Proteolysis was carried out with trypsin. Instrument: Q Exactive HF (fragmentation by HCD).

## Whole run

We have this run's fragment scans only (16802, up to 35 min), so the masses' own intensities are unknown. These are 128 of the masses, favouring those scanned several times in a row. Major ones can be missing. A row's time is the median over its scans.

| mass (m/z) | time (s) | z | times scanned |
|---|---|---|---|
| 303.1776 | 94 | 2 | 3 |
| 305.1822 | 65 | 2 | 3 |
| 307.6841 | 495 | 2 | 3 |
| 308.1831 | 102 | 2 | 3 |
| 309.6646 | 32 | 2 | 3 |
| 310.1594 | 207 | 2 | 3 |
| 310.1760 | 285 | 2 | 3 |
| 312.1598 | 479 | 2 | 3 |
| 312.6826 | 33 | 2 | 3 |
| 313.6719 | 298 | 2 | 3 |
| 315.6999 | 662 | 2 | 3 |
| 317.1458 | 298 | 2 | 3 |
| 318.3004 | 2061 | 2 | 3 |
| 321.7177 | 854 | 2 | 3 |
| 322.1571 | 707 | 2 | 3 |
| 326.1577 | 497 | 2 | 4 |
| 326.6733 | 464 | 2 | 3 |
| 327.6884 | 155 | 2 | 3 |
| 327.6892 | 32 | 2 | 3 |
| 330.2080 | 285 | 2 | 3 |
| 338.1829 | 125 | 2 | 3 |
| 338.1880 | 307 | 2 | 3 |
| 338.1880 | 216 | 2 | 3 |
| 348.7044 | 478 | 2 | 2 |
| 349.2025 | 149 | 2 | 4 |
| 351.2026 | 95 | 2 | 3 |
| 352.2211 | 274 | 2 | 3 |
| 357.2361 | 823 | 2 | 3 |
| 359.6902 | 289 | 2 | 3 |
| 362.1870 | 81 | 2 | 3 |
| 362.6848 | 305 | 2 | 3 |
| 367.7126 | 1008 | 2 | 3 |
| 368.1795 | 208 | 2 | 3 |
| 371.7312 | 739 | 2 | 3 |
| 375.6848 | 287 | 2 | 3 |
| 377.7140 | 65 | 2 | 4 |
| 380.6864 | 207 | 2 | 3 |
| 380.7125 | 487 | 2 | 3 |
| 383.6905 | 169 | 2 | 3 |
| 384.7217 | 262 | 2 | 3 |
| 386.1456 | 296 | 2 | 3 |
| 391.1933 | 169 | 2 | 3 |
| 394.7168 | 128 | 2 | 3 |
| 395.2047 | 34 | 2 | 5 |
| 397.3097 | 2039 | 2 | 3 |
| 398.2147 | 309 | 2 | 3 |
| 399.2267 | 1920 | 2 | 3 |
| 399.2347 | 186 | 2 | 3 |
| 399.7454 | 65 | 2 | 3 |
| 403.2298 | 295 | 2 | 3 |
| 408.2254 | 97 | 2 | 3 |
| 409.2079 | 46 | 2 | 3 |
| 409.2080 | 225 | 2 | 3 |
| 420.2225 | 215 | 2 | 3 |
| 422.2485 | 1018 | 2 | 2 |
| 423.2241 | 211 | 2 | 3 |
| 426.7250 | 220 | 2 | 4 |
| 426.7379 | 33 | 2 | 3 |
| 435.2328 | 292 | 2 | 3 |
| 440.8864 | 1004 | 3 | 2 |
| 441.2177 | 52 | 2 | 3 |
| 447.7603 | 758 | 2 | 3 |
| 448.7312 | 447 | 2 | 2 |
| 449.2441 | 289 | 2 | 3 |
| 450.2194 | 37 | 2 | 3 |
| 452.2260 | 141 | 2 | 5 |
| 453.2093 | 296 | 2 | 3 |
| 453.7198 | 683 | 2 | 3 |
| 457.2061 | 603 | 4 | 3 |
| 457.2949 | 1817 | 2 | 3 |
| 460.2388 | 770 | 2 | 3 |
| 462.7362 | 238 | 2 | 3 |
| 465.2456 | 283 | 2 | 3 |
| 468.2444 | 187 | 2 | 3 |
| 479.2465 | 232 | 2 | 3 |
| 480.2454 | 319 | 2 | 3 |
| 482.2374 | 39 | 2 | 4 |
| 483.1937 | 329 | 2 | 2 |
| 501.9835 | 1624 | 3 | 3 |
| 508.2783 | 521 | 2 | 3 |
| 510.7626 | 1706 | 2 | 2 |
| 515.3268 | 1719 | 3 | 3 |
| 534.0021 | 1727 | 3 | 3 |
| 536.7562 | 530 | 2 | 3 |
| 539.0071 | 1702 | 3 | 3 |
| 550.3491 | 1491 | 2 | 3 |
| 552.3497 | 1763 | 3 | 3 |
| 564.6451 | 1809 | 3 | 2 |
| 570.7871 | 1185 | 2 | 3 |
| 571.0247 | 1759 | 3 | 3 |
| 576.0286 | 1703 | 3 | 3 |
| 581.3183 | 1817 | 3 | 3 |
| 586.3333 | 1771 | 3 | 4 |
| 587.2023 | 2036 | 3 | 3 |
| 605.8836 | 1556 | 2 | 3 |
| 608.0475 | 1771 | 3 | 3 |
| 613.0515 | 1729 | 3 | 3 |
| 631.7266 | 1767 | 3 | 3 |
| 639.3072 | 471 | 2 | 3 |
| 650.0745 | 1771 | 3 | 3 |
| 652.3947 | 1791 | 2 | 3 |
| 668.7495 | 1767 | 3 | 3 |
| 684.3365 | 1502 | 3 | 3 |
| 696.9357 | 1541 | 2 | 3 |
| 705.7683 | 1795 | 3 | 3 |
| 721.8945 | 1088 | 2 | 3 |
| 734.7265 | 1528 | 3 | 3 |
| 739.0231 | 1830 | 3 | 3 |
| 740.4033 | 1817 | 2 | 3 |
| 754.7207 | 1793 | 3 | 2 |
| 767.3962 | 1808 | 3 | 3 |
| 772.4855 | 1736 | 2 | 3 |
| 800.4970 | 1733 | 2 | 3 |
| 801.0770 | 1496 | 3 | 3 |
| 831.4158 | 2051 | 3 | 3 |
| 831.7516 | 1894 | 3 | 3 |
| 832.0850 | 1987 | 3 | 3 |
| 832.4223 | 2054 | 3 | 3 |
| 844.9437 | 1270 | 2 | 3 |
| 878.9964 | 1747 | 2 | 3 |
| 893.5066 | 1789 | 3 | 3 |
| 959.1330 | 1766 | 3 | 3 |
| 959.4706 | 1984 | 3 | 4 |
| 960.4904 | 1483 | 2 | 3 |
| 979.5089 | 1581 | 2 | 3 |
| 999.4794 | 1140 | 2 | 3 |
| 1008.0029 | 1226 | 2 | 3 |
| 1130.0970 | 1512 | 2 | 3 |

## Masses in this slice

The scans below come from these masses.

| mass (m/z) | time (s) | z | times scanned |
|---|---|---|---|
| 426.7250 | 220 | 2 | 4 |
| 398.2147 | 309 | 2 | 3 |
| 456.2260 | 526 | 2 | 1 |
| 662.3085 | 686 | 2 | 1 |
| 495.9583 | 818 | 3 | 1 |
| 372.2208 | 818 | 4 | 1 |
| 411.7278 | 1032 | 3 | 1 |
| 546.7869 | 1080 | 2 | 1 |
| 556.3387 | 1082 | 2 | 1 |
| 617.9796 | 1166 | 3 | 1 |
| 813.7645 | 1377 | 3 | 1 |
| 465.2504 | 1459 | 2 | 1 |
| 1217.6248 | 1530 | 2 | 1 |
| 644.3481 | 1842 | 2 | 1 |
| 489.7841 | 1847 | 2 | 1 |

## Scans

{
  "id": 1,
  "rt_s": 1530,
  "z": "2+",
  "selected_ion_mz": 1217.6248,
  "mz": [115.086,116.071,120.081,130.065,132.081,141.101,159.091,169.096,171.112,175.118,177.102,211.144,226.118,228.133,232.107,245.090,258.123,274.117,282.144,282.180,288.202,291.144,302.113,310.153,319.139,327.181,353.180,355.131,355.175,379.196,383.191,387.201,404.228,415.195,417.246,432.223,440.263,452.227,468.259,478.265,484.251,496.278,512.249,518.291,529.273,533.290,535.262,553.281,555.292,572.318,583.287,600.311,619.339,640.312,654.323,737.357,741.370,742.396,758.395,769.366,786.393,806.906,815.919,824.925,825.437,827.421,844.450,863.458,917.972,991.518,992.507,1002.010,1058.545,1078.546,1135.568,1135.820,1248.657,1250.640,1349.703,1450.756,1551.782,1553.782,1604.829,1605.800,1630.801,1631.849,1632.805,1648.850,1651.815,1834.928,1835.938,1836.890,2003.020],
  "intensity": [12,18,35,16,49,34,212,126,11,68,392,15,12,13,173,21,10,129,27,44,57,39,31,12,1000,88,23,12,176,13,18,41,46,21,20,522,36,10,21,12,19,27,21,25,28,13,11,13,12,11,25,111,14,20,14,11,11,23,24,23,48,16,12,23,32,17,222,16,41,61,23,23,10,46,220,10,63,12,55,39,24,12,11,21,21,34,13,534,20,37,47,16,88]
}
Candidate peptides:
1) [Carbamidomethyl]-FNLPAWPTTTIGSFPQTTEIR (55%)
Marked peaks: 120.081 is immonium F | 141.101 is internal-PA-CO | 159.091 is immonium W | 169.096 is internal-PA | 171.112 is internal-IG | 175.118 is y1 | 177.102 is a1 | 211.144 is internal-LP | 226.118 is internal-PQ | 228.133 is internal-NL | 258.123 is internal-AW | 282.180 is internal-LPA | 288.202 is y2 | 291.144 is a2 | 302.113 is b2-NH3 | 319.139 is b2 | 355.175 is internal-PAW | 404.228 is a3 | 415.195 is b3-NH3 | 417.246 is y3 | 432.223 is b3 | 452.227 is internal-PAWP | 468.259 is internal-LPAW | 512.249 is b4-NH3 | 518.291 is y4 | 529.273 is b4 | 572.318 is a5 | 583.287 is b5-NH3 | 600.311 is b5 | 619.339 is y5 | 654.323 is internal-PAWPTT | 758.395 is a6 | 769.366 is b6-NH3 | 786.393 is b6 | 815.919 is y15-H2O++ | 824.925 is y15++ | 827.421 is y7-NH3 | 844.450 is y7 | 917.972 is y16++ | 991.518 is y8 | 1002.010 is y18++ | 1058.545 is y19++ | 1078.546 is y9 | 1135.568 is y10 | 1248.657 is y11 | 1349.703 is y12 | 1450.756 is y13 | 1551.782 is y14 | 1648.850 is y15 | 1834.928 is y16 | 1835.938 is y16 13C | 2003.020 is y18

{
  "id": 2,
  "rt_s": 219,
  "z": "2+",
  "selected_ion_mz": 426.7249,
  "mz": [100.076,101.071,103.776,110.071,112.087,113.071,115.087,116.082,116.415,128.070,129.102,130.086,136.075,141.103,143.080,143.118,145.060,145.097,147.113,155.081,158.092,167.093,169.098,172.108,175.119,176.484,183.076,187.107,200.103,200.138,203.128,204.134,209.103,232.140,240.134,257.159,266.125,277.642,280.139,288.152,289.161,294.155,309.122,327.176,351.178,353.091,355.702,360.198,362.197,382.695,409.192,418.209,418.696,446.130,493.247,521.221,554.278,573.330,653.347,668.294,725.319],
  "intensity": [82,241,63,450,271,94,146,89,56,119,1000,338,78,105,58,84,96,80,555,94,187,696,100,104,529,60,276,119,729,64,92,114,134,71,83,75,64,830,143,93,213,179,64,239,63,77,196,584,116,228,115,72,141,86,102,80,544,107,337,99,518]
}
Candidate peptides:
1) AQVH[Carbamidomethyl]AGGR (90%)
Marked peaks: 101.071 is immonium Q | 110.071 is immonium H | 112.087 is immonium R-NH3 | 158.092 is y1-NH3 | 172.108 is a2 | 175.119 is y1 | 183.076 is b2-NH3 | 200.103 is b2 | 232.140 is y2 | 266.125 is internal-H[Carbamidomethyl]A | 277.642 is y5++ | 289.161 is y3 | 294.155 is internal-VH[Carbamidomethyl] | 327.176 is y6++ | 360.198 is y4 | 382.695 is y7-NH3++ | 418.209 is prec-NH3++ | 493.247 is b4 | 554.278 is y5 | 653.347 is y6

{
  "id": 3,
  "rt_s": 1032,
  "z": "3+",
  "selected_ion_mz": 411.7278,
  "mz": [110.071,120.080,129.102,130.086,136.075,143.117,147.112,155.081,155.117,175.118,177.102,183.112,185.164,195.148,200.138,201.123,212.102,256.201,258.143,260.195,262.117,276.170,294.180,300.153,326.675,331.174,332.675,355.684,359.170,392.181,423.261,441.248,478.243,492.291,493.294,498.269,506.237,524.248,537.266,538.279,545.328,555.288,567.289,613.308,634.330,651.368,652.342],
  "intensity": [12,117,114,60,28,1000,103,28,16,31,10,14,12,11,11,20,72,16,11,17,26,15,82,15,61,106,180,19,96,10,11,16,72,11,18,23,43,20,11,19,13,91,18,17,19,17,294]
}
Candidate peptides: unidentified

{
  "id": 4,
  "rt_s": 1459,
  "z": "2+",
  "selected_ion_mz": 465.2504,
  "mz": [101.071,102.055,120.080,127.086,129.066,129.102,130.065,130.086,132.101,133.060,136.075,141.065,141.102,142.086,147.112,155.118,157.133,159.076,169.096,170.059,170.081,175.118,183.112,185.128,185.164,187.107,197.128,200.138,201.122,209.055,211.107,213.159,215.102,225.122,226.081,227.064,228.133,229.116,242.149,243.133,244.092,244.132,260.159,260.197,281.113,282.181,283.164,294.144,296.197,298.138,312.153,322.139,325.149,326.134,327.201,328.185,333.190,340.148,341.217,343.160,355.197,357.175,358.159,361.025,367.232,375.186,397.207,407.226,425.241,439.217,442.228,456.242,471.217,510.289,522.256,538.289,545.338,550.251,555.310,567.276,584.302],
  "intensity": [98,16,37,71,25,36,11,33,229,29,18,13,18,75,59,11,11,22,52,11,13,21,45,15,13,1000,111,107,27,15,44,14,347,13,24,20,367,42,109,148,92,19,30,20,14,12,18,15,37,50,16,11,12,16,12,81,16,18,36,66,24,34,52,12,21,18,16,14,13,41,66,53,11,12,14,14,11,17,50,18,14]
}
Candidate peptides:
1) DVLNLDQL (85%)
Marked peaks: 101.071 is immonium Q | 132.101 is y1 | 185.164 is internal-VL-CO | 187.107 is a2 | 200.138 is internal-LN-CO | 201.122 is internal-LD-CO | 213.159 is internal-VL | 215.102 is b2 | 228.133 is internal-LN | 229.116 is internal-LD | 242.149 is y2-H2O | 243.133 is y2-NH3 | 244.092 is internal-DQ | 260.159 is y2 | 327.201 is internal-VLN | 328.185 is b3 | 341.217 is internal-LNL | 343.160 is internal-NLD | 357.175 is y3-H2O | 358.159 is y3-NH3 | 375.186 is y3 | 442.228 is b4 | 456.242 is prec-H2O++ | 471.217 is internal-NLDQ | 538.289 is b5-NH3 | 555.310 is b5 | 584.302 is y5-H2O

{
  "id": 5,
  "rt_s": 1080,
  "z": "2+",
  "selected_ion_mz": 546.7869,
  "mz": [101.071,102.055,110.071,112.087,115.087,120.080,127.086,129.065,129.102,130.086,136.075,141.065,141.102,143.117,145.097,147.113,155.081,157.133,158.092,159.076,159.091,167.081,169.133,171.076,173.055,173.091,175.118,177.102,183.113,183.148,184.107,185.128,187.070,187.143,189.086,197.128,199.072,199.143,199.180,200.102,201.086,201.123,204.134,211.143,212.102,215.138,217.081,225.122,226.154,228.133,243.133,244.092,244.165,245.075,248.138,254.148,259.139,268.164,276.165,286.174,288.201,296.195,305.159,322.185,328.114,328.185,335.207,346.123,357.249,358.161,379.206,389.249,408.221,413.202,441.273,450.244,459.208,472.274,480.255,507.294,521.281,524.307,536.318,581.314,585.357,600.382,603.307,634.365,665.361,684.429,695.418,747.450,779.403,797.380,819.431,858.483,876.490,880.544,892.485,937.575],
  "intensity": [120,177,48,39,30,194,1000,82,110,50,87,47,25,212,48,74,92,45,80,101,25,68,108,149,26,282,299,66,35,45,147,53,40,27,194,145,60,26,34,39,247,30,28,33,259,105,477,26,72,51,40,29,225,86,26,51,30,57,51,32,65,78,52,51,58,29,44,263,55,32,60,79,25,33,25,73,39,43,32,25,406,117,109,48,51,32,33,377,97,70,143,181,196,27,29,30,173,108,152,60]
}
Candidate peptides:
1) TDELIAQFR (99%)
Marked peaks: 101.071 is immonium Q | 102.055 is immonium E | 112.087 is immonium R-NH3 | 120.080 is immonium F | 158.092 is y1-NH3 | 175.118 is y1 | 189.086 is a2 | 199.072 is b2-H2O | 217.081 is b2 | 305.159 is y2-NH3 | 322.185 is y2 | 328.114 is b3-H2O | 346.123 is b3 | 358.161 is internal-DEL | 450.244 is y3 | 459.208 is b4 | 521.281 is y4 | 634.365 is y5 | 747.450 is y6 | 858.483 is y7-H2O | 876.490 is y7

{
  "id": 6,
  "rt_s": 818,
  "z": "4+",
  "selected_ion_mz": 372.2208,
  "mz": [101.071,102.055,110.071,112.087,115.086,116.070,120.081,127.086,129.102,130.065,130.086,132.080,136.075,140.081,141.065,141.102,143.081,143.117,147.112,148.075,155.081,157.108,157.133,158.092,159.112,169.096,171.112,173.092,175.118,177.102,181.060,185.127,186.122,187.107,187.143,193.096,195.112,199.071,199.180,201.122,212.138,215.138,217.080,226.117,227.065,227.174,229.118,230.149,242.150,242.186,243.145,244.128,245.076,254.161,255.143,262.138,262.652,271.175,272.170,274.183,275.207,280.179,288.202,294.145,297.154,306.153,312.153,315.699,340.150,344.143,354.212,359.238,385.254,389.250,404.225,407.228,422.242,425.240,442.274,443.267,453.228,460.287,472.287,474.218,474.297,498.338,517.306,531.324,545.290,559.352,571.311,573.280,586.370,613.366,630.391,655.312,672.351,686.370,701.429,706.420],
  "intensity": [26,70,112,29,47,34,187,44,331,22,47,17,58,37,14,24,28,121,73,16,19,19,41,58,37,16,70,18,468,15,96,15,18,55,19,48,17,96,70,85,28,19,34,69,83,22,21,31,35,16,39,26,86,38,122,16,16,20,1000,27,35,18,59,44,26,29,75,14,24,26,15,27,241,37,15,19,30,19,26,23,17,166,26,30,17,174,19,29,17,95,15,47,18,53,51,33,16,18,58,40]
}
Candidate peptides:
1) ITKEDVVAAVANKK (90%)
Marked peaks: 102.055 is immonium E | 129.102 is y1-H2O | 130.086 is y1-NH3 | 147.112 is y1 | 187.143 is a2 | 215.138 is b2 | 275.207 is y2 | 280.179 is y5++ | 315.699 is y6++ | 389.250 is y3 | 442.274 is y4-H2O | 460.287 is y4 | 559.352 is y5 | 613.366 is y6-NH3 | 630.391 is y6 | 686.370 is b6 | 701.429 is y7

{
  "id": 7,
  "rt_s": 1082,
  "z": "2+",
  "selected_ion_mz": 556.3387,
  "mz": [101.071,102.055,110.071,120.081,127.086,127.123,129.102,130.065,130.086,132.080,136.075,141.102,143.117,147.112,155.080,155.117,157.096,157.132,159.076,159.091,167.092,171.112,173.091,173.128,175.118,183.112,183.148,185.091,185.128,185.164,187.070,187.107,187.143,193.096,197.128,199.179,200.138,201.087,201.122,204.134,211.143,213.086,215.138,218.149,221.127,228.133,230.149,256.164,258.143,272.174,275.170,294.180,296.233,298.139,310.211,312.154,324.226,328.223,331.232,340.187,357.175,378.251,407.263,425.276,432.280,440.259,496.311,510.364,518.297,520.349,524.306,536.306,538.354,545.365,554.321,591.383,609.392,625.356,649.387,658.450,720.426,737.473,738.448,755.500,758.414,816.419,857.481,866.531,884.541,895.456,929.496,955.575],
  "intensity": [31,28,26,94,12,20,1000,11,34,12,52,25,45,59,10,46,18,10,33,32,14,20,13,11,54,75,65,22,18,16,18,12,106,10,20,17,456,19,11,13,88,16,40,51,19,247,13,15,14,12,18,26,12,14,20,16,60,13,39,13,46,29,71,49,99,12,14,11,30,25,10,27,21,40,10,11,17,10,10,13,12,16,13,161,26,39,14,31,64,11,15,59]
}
Candidate peptides:
1) [Carbamidomethyl]-VAEPLITLAK (85%)
Marked peaks: 102.055 is immonium E | 129.102 is a1 | 130.086 is y1-NH3 | 147.112 is y1 | 157.096 is b1 | 157.132 is internal-LA-CO | 173.091 is internal-AE-CO | 183.148 is internal-PL-CO | 185.128 is internal-LA | 187.143 is internal-IT-CO | 197.128 is internal-IT-H2O | 200.138 is a2 | 201.087 is internal-AE | 201.122 is y2-NH3 | 211.143 is internal-PL | 215.138 is internal-IT | 218.149 is y2 | 228.133 is b2 | 298.139 is internal-AEP | 310.211 is internal-LIT-H2O | 324.226 is internal-PLI | 328.223 is internal-LIT | 331.232 is y3 | 340.187 is internal-EPL | 357.175 is b3 | 378.251 is y7++ | 425.276 is internal-PLIT | 432.280 is y4 | 538.354 is internal-PLITL | 545.365 is y5 | 609.392 is internal-PLITLA | 658.450 is y6 | 755.500 is y7 | 866.531 is y8-H2O | 884.541 is y8 | 955.575 is y9

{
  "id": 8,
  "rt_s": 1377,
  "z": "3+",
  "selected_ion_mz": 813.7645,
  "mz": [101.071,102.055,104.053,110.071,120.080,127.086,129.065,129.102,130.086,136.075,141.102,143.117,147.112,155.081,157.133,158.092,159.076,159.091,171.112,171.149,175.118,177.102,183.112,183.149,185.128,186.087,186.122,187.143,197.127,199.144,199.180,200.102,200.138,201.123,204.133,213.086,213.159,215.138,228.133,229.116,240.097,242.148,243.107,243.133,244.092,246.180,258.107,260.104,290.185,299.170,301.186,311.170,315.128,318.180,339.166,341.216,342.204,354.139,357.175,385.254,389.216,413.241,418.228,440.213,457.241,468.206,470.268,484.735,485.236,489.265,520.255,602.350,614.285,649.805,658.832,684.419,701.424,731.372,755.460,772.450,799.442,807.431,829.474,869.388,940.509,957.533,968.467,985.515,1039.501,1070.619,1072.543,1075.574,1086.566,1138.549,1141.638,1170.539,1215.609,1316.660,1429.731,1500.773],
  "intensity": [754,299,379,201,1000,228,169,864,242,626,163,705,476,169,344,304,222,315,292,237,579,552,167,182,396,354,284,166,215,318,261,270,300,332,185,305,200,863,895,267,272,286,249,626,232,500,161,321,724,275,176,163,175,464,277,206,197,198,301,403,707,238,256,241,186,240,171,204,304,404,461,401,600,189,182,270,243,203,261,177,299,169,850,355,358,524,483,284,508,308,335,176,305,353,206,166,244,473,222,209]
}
Candidate peptides:
1) IEQNLEVLAITETWDNGKPIR (98%)
Marked peaks: 101.071 is immonium Q | 102.055 is immonium E | 158.092 is y1-NH3 | 159.091 is immonium W | 175.118 is y1 | 215.138 is a2 | 243.133 is b2 | 385.254 is y3 | 457.241 is a4 | 468.206 is b4-NH3 | 485.236 is b4 | 658.832 is y11++ | 684.419 is y6 | 799.442 is y7 | 807.431 is y14++ | 985.515 is y8 | 1086.566 is y9 | 1215.609 is y10 | 1316.660 is y11 | 1429.731 is y12 | 1500.773 is y13

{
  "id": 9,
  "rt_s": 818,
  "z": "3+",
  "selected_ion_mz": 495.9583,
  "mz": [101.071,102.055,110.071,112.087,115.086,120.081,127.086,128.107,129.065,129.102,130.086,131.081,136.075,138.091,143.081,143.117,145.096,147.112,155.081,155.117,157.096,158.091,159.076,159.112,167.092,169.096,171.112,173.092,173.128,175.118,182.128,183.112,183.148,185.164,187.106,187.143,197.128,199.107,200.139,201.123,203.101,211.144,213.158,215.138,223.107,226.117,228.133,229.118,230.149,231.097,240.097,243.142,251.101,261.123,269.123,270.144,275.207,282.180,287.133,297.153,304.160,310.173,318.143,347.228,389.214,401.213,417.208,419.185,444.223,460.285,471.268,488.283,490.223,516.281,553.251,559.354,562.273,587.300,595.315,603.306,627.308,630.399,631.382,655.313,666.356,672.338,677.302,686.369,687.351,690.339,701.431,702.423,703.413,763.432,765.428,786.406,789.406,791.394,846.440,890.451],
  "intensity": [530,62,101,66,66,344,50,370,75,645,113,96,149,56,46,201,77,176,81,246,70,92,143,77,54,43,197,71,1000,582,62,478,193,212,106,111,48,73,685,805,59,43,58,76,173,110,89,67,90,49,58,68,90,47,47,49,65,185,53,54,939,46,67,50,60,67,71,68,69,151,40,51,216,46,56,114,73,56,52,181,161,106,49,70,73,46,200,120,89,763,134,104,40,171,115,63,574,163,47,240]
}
Same neutral mass as scan 6, at another charge and at about the same time. Shared peaks include that scan's b2, b6, y1, y2, y4, y5 and y7.
Candidate peptides:
1) ITKEDVVAAVANKK (90%)
Marked peaks: 102.055 is immonium E | 129.102 is y1-H2O | 130.086 is y1-NH3 | 147.112 is y1 | 187.143 is a2 | 197.128 is b2-H2O | 215.138 is b2 | 275.207 is y2 | 460.285 is y4 | 559.354 is y5 | 587.300 is b5 | 686.369 is b6 | 701.431 is y7

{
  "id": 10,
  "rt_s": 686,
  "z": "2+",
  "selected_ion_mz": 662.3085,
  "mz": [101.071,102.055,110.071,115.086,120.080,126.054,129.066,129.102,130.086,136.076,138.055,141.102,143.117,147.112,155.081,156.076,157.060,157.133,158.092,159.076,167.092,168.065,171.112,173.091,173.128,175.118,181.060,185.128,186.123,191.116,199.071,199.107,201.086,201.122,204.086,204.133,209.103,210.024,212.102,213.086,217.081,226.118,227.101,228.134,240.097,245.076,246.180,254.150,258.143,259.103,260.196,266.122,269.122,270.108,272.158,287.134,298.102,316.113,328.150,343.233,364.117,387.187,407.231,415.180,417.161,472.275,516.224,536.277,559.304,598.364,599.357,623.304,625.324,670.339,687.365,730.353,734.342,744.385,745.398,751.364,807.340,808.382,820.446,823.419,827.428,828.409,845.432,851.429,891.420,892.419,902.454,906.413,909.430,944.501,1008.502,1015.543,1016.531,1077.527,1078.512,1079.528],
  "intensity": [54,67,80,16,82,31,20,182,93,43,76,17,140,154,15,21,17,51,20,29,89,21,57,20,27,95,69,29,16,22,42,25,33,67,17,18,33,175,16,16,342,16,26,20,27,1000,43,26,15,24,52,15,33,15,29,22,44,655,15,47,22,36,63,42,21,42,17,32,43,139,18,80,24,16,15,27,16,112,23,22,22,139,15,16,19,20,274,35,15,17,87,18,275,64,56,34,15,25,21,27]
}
Candidate peptides:
1) DEAVTGQSEM[Oxidation]LK (99%)
Marked peaks: 101.071 is immonium Q | 102.055 is immonium E | 129.102 is y1-H2O | 130.086 is y1-NH3 | 143.117 is internal-AV-CO | 147.112 is y1 | 159.076 is internal-TG | 171.112 is internal-AV | 173.091 is internal-EA-CO | 173.128 is internal-VT-CO | 201.086 is internal-EA | 201.122 is internal-VT | 217.081 is a2 | 245.076 is b2 | 254.150 is internal-AVT-H2O | 258.143 is internal-VTG | 260.196 is y2 | 269.122 is internal-TGQ-H2O | 272.158 is internal-AVT | 287.134 is internal-TGQ | 298.102 is b3-H2O | 316.113 is b3 | 343.233 is y3-CH4SO | 364.117 is internal-SEM[Oxidation] | 387.187 is a4 | 407.231 is y3 | 415.180 is b4 | 472.275 is y4-CH4SO | 516.224 is b5 | 536.277 is y4 | 559.304 is y5-CH4SO | 623.304 is y5 | 687.365 is y6-CH4SO | 734.342 is y6-NH3 | 744.385 is y7-CH4SO | 751.364 is y6 | 808.382 is y7 | 845.432 is y8-CH4SO | 891.420 is y8-H2O | 892.419 is y8-H2O 13C | 909.430 is y8 | 944.501 is y9-CH4SO | 1008.502 is y9 | 1015.543 is y10-CH4SO | 1079.528 is y10

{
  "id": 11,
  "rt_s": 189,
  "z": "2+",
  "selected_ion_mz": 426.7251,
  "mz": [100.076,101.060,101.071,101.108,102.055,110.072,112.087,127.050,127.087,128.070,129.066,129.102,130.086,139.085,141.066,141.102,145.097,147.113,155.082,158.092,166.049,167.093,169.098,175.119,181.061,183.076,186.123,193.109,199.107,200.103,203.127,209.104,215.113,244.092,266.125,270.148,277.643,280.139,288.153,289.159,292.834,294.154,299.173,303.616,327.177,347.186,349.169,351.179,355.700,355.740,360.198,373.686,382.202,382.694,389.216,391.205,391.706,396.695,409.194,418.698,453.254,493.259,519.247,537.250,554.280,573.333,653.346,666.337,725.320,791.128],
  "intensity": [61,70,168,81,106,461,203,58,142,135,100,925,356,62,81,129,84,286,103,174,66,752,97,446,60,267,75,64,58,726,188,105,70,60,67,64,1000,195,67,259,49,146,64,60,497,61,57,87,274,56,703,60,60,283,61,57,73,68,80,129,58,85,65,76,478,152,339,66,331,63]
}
Same precursor as scan 2. Shared peaks include that scan's b4, y1, y3, y4, y5, y5++, y6 and y6++.
Candidate peptides:
1) AQVH[Carbamidomethyl]AGGR (90%)
Marked peaks: 101.071 is immonium Q | 110.072 is immonium H | 112.087 is immonium R-NH3 | 129.066 is internal-AG | 158.092 is y1-NH3 | 175.119 is y1 | 183.076 is b2-NH3 | 200.103 is b2 | 215.113 is y2-NH3 | 266.125 is internal-H[Carbamidomethyl]A | 277.643 is y5++ | 289.159 is y3 | 294.154 is internal-VH[Carbamidomethyl] | 299.173 is b3 | 327.177 is y6++ | 360.198 is y4 | 382.694 is y7-NH3++ | 391.205 is y7++ | 493.259 is b4 | 537.250 is y5-NH3 | 554.280 is y5 | 653.346 is y6

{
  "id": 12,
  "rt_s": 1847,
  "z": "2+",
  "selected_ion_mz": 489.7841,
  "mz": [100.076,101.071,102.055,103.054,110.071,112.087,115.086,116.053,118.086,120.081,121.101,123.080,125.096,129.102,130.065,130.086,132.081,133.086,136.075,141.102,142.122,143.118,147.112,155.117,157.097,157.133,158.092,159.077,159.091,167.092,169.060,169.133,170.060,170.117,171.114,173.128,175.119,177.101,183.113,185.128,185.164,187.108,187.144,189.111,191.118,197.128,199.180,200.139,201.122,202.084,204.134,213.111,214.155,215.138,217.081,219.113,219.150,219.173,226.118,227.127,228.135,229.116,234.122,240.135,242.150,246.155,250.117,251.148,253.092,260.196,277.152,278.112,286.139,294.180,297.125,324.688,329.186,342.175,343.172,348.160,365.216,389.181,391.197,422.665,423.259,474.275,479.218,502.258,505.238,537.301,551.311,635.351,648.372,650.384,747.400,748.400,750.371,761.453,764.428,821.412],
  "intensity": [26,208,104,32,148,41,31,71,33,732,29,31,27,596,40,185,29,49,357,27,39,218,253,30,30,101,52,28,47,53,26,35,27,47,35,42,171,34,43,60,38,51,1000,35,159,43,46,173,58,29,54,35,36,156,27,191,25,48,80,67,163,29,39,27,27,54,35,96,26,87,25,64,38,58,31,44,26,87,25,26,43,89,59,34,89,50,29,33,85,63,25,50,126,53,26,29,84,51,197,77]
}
Candidate peptides:
1) TLNLNYIK (99%)
Marked peaks: 129.102 is y1-H2O | 130.086 is y1-NH3 | 136.075 is immonium Y | 147.112 is y1 | 187.144 is a2 | 197.128 is b2-H2O | 215.138 is b2 | 260.196 is y2 | 342.175 is internal-NLN | 391.197 is internal-LNY | 423.259 is y3 | 505.238 is internal-NLNY | 537.301 is y4 | 650.384 is y5 | 747.400 is y6-NH3 | 764.428 is y6

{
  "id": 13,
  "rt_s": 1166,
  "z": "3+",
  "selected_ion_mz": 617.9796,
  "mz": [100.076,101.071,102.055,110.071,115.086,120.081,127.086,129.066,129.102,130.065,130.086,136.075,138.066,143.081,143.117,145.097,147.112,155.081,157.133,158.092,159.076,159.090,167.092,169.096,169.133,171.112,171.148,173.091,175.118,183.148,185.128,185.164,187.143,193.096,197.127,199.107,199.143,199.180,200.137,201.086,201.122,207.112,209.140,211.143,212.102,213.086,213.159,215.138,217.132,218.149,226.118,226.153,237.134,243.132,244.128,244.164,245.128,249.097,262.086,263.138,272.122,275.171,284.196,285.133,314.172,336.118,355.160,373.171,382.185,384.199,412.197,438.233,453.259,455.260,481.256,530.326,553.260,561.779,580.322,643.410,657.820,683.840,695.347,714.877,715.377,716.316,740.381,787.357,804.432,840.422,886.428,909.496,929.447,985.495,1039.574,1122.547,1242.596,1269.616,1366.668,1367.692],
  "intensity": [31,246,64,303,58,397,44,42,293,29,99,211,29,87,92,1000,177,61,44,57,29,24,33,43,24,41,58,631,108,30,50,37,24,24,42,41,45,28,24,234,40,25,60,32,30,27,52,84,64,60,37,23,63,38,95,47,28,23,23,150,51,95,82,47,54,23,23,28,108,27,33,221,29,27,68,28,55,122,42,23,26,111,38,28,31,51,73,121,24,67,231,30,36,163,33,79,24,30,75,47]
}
Candidate peptides:
1) TAAELPFHVVAYDYGAK (99%)
Marked peaks: 101.071 is internal-GA-CO | 102.055 is immonium E | 110.071 is immonium H | 115.086 is internal-AA-CO | 120.081 is immonium F | 129.066 is internal-GA | 129.102 is y1-H2O | 130.086 is y1-NH3 | 136.075 is immonium Y | 143.081 is internal-AA | 143.117 is internal-VA-CO | 145.097 is a2 | 147.112 is y1 | 155.081 is b2-H2O | 171.112 is internal-VA | 171.148 is internal-VV-CO | 173.091 is b2 | 183.148 is internal-LP-CO | 199.143 is internal-VV | 200.137 is y2-H2O | 201.086 is internal-AE | 201.122 is y2-NH3 | 209.140 is internal-HV-CO | 211.143 is internal-LP | 215.138 is internal-EL-CO | 217.132 is internal-PF-CO | 218.149 is y2 | 226.118 is b3-H2O | 237.134 is internal-HV | 243.132 is internal-EL | 244.128 is b3 | 245.128 is internal-PF | 272.122 is internal-AAE | 275.171 is y3 | 285.133 is internal-FH | 314.172 is internal-AEL | 336.118 is internal-DYG | 355.160 is b4-H2O | 373.171 is b4 | 382.185 is internal-PFH | 384.199 is internal-FHV | 438.233 is y4 | 481.256 is internal-PFHV | 553.260 is y5 | 561.779 is y10++ | 580.322 is internal-PFHVV | 683.840 is y12++ | 716.316 is y6 | 740.381 is y13++ | 787.357 is y7 | 840.422 is y15++ | 886.428 is y8 | 985.495 is y9 | 1122.547 is y10 | 1269.616 is y11 | 1366.668 is y12

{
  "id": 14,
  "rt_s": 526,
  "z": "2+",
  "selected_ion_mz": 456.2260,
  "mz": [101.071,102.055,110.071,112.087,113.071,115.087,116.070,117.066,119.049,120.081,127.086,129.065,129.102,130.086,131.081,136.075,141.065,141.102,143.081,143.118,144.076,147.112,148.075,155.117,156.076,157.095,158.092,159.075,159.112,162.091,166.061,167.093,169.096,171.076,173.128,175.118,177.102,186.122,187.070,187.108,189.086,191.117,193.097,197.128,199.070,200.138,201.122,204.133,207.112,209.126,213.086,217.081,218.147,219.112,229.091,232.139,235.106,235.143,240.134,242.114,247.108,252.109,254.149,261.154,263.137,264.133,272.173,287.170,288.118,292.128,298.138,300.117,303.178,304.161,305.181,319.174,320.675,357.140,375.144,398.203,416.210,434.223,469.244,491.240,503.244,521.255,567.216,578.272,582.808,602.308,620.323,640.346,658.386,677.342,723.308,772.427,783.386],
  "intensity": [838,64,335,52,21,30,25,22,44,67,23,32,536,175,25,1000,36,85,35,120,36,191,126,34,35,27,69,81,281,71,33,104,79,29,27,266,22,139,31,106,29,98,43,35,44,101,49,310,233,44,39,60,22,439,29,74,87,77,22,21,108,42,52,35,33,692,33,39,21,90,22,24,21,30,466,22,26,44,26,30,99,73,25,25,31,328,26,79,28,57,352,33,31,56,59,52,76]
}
Candidate peptides:
1) [Carbamidomethyl]-AYVSETGK (75%)
Marked peaks: 101.071 is a1 | 102.055 is immonium E | 129.065 is b1 | 129.102 is y1-H2O | 130.086 is y1-NH3 | 131.081 is internal-TG-CO | 136.075 is immonium Y | 141.065 is internal-TG-H2O | 147.112 is y1 | 159.075 is internal-TG | 186.122 is y2-H2O | 187.108 is y2-NH3 | 189.086 is internal-SE-CO | 199.070 is internal-SE-H2O | 204.133 is y2 | 217.081 is internal-SE | 235.143 is internal-YV-CO | 263.137 is internal-YV | 264.133 is a2 | 287.170 is y3-H2O | 288.118 is internal-ETG | 292.128 is b2 | 305.181 is y3 | 416.210 is y4-H2O | 434.223 is y4 | 503.244 is y5-H2O | 521.255 is y5 | 602.308 is y6-H2O | 620.323 is y6 | 783.386 is y7

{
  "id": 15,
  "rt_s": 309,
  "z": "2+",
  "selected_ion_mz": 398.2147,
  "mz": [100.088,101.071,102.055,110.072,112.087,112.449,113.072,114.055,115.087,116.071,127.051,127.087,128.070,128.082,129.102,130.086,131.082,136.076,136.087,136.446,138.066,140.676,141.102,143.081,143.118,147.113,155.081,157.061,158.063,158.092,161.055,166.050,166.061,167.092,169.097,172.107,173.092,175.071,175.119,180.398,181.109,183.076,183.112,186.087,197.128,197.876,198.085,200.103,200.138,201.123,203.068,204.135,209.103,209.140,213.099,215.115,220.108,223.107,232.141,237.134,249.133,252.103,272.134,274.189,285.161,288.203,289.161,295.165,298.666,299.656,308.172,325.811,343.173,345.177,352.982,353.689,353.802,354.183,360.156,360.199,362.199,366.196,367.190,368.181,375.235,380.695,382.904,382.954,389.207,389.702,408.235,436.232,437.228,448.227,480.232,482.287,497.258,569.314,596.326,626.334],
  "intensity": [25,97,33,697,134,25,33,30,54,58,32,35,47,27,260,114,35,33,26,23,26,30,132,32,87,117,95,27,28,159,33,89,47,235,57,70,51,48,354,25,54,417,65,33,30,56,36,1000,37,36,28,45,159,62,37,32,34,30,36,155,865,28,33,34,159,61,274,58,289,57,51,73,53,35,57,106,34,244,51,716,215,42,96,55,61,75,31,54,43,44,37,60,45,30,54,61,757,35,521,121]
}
Relative to scan 2, the neutral mass is about 57.02 Da lighter. Recurring here: that scan's b2, y1, y2, y3 and y4. Shifted by that mass, divided by the ion's charge: scan 2's b4 to 436.232, y5 to 497.258, y5++ to 249.133, y6 to 596.326, y6++ to 298.666.
Candidate peptides:
1) AQVHAGGR (99%)
Marked peaks: 101.071 is immonium Q | 110.072 is immonium H | 112.087 is immonium R-NH3 | 158.092 is y1-NH3 | 172.107 is a2 | 175.119 is y1 | 181.109 is internal-HA-CO | 183.076 is b2-NH3 | 186.087 is internal-AGG | 200.103 is b2 | 209.103 is internal-HA | 209.140 is internal-VH-CO | 215.115 is y2-NH3 | 232.141 is y2 | 237.134 is internal-VH | 249.133 is y5++ | 272.134 is y3-NH3 | 289.161 is y3 | 298.666 is y6++ | 308.172 is internal-VHA | 343.173 is y4-NH3 | 354.183 is y7-NH3++ | 360.199 is y4 | 389.207 is prec-H2O++ | 389.702 is prec-NH3++ | 408.235 is a4 | 436.232 is b4 | 480.232 is y5-NH3 | 497.258 is y5 | 596.326 is y6

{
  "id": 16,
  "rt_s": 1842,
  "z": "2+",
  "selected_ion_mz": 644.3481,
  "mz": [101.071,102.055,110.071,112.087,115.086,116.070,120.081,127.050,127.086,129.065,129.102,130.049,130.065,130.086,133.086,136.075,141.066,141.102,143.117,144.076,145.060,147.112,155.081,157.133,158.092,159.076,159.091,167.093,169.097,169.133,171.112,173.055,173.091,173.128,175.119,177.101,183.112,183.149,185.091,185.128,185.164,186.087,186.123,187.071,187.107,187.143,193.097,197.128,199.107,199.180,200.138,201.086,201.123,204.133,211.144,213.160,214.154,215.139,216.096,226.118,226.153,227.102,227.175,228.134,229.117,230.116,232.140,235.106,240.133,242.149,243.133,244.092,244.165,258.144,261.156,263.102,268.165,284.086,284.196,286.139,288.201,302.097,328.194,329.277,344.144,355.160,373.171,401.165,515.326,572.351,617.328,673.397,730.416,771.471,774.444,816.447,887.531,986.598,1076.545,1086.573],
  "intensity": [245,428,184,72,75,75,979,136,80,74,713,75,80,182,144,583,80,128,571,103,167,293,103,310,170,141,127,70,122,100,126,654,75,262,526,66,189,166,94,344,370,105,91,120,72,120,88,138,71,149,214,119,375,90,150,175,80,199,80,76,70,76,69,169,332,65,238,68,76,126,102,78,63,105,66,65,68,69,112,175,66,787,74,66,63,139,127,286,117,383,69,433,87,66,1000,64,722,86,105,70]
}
Candidate peptides:
1) GDEVLTTGGLIGR (99%)
Marked peaks: 102.055 is immonium E | 112.087 is immonium R-NH3 | 145.060 is a2 | 158.092 is y1-NH3 | 173.055 is b2 | 175.119 is y1 | 216.096 is internal-TGG | 228.134 is internal-GGL | 232.140 is y2 | 284.086 is b3-H2O | 284.196 is internal-GLI | 302.097 is b3 | 328.194 is y3-NH3 | 344.144 is internal-DEV | 373.171 is a4 | 401.165 is b4 | 515.326 is y5 | 572.351 is y6 | 673.397 is y7 | 774.444 is y8 | 887.531 is y9 | 986.598 is y10

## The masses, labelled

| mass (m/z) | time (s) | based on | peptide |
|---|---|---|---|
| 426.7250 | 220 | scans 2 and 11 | AQVH[Carbamidomethyl]AGGR |
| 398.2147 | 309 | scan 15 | AQVHAGGR |
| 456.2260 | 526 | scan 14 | [Carbamidomethyl]-AYVSETGK (uncertain) |
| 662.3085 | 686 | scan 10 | DEAVTGQSEM[Oxidation]LK |
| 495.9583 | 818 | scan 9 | ITKEDVVAAVANKK |
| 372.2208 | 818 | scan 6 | ITKEDVVAAVANKK |
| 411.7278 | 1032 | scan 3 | unlabelled |
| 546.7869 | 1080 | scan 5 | TDELIAQFR |
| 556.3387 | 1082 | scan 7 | [Carbamidomethyl]-VAEPLITLAK |
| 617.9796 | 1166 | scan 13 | TAAELPFHVVAYDYGAK |
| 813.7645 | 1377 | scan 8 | IEQNLEVLAITETWDNGKPIR |
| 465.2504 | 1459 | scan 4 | DVLNLDQL |
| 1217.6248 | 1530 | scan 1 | [Carbamidomethyl]-FNLPAWPTTTIGSFPQTTEIR (uncertain) |
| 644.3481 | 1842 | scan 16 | GDEVLTTGGLIGR |
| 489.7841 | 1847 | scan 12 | TLNLNYIK |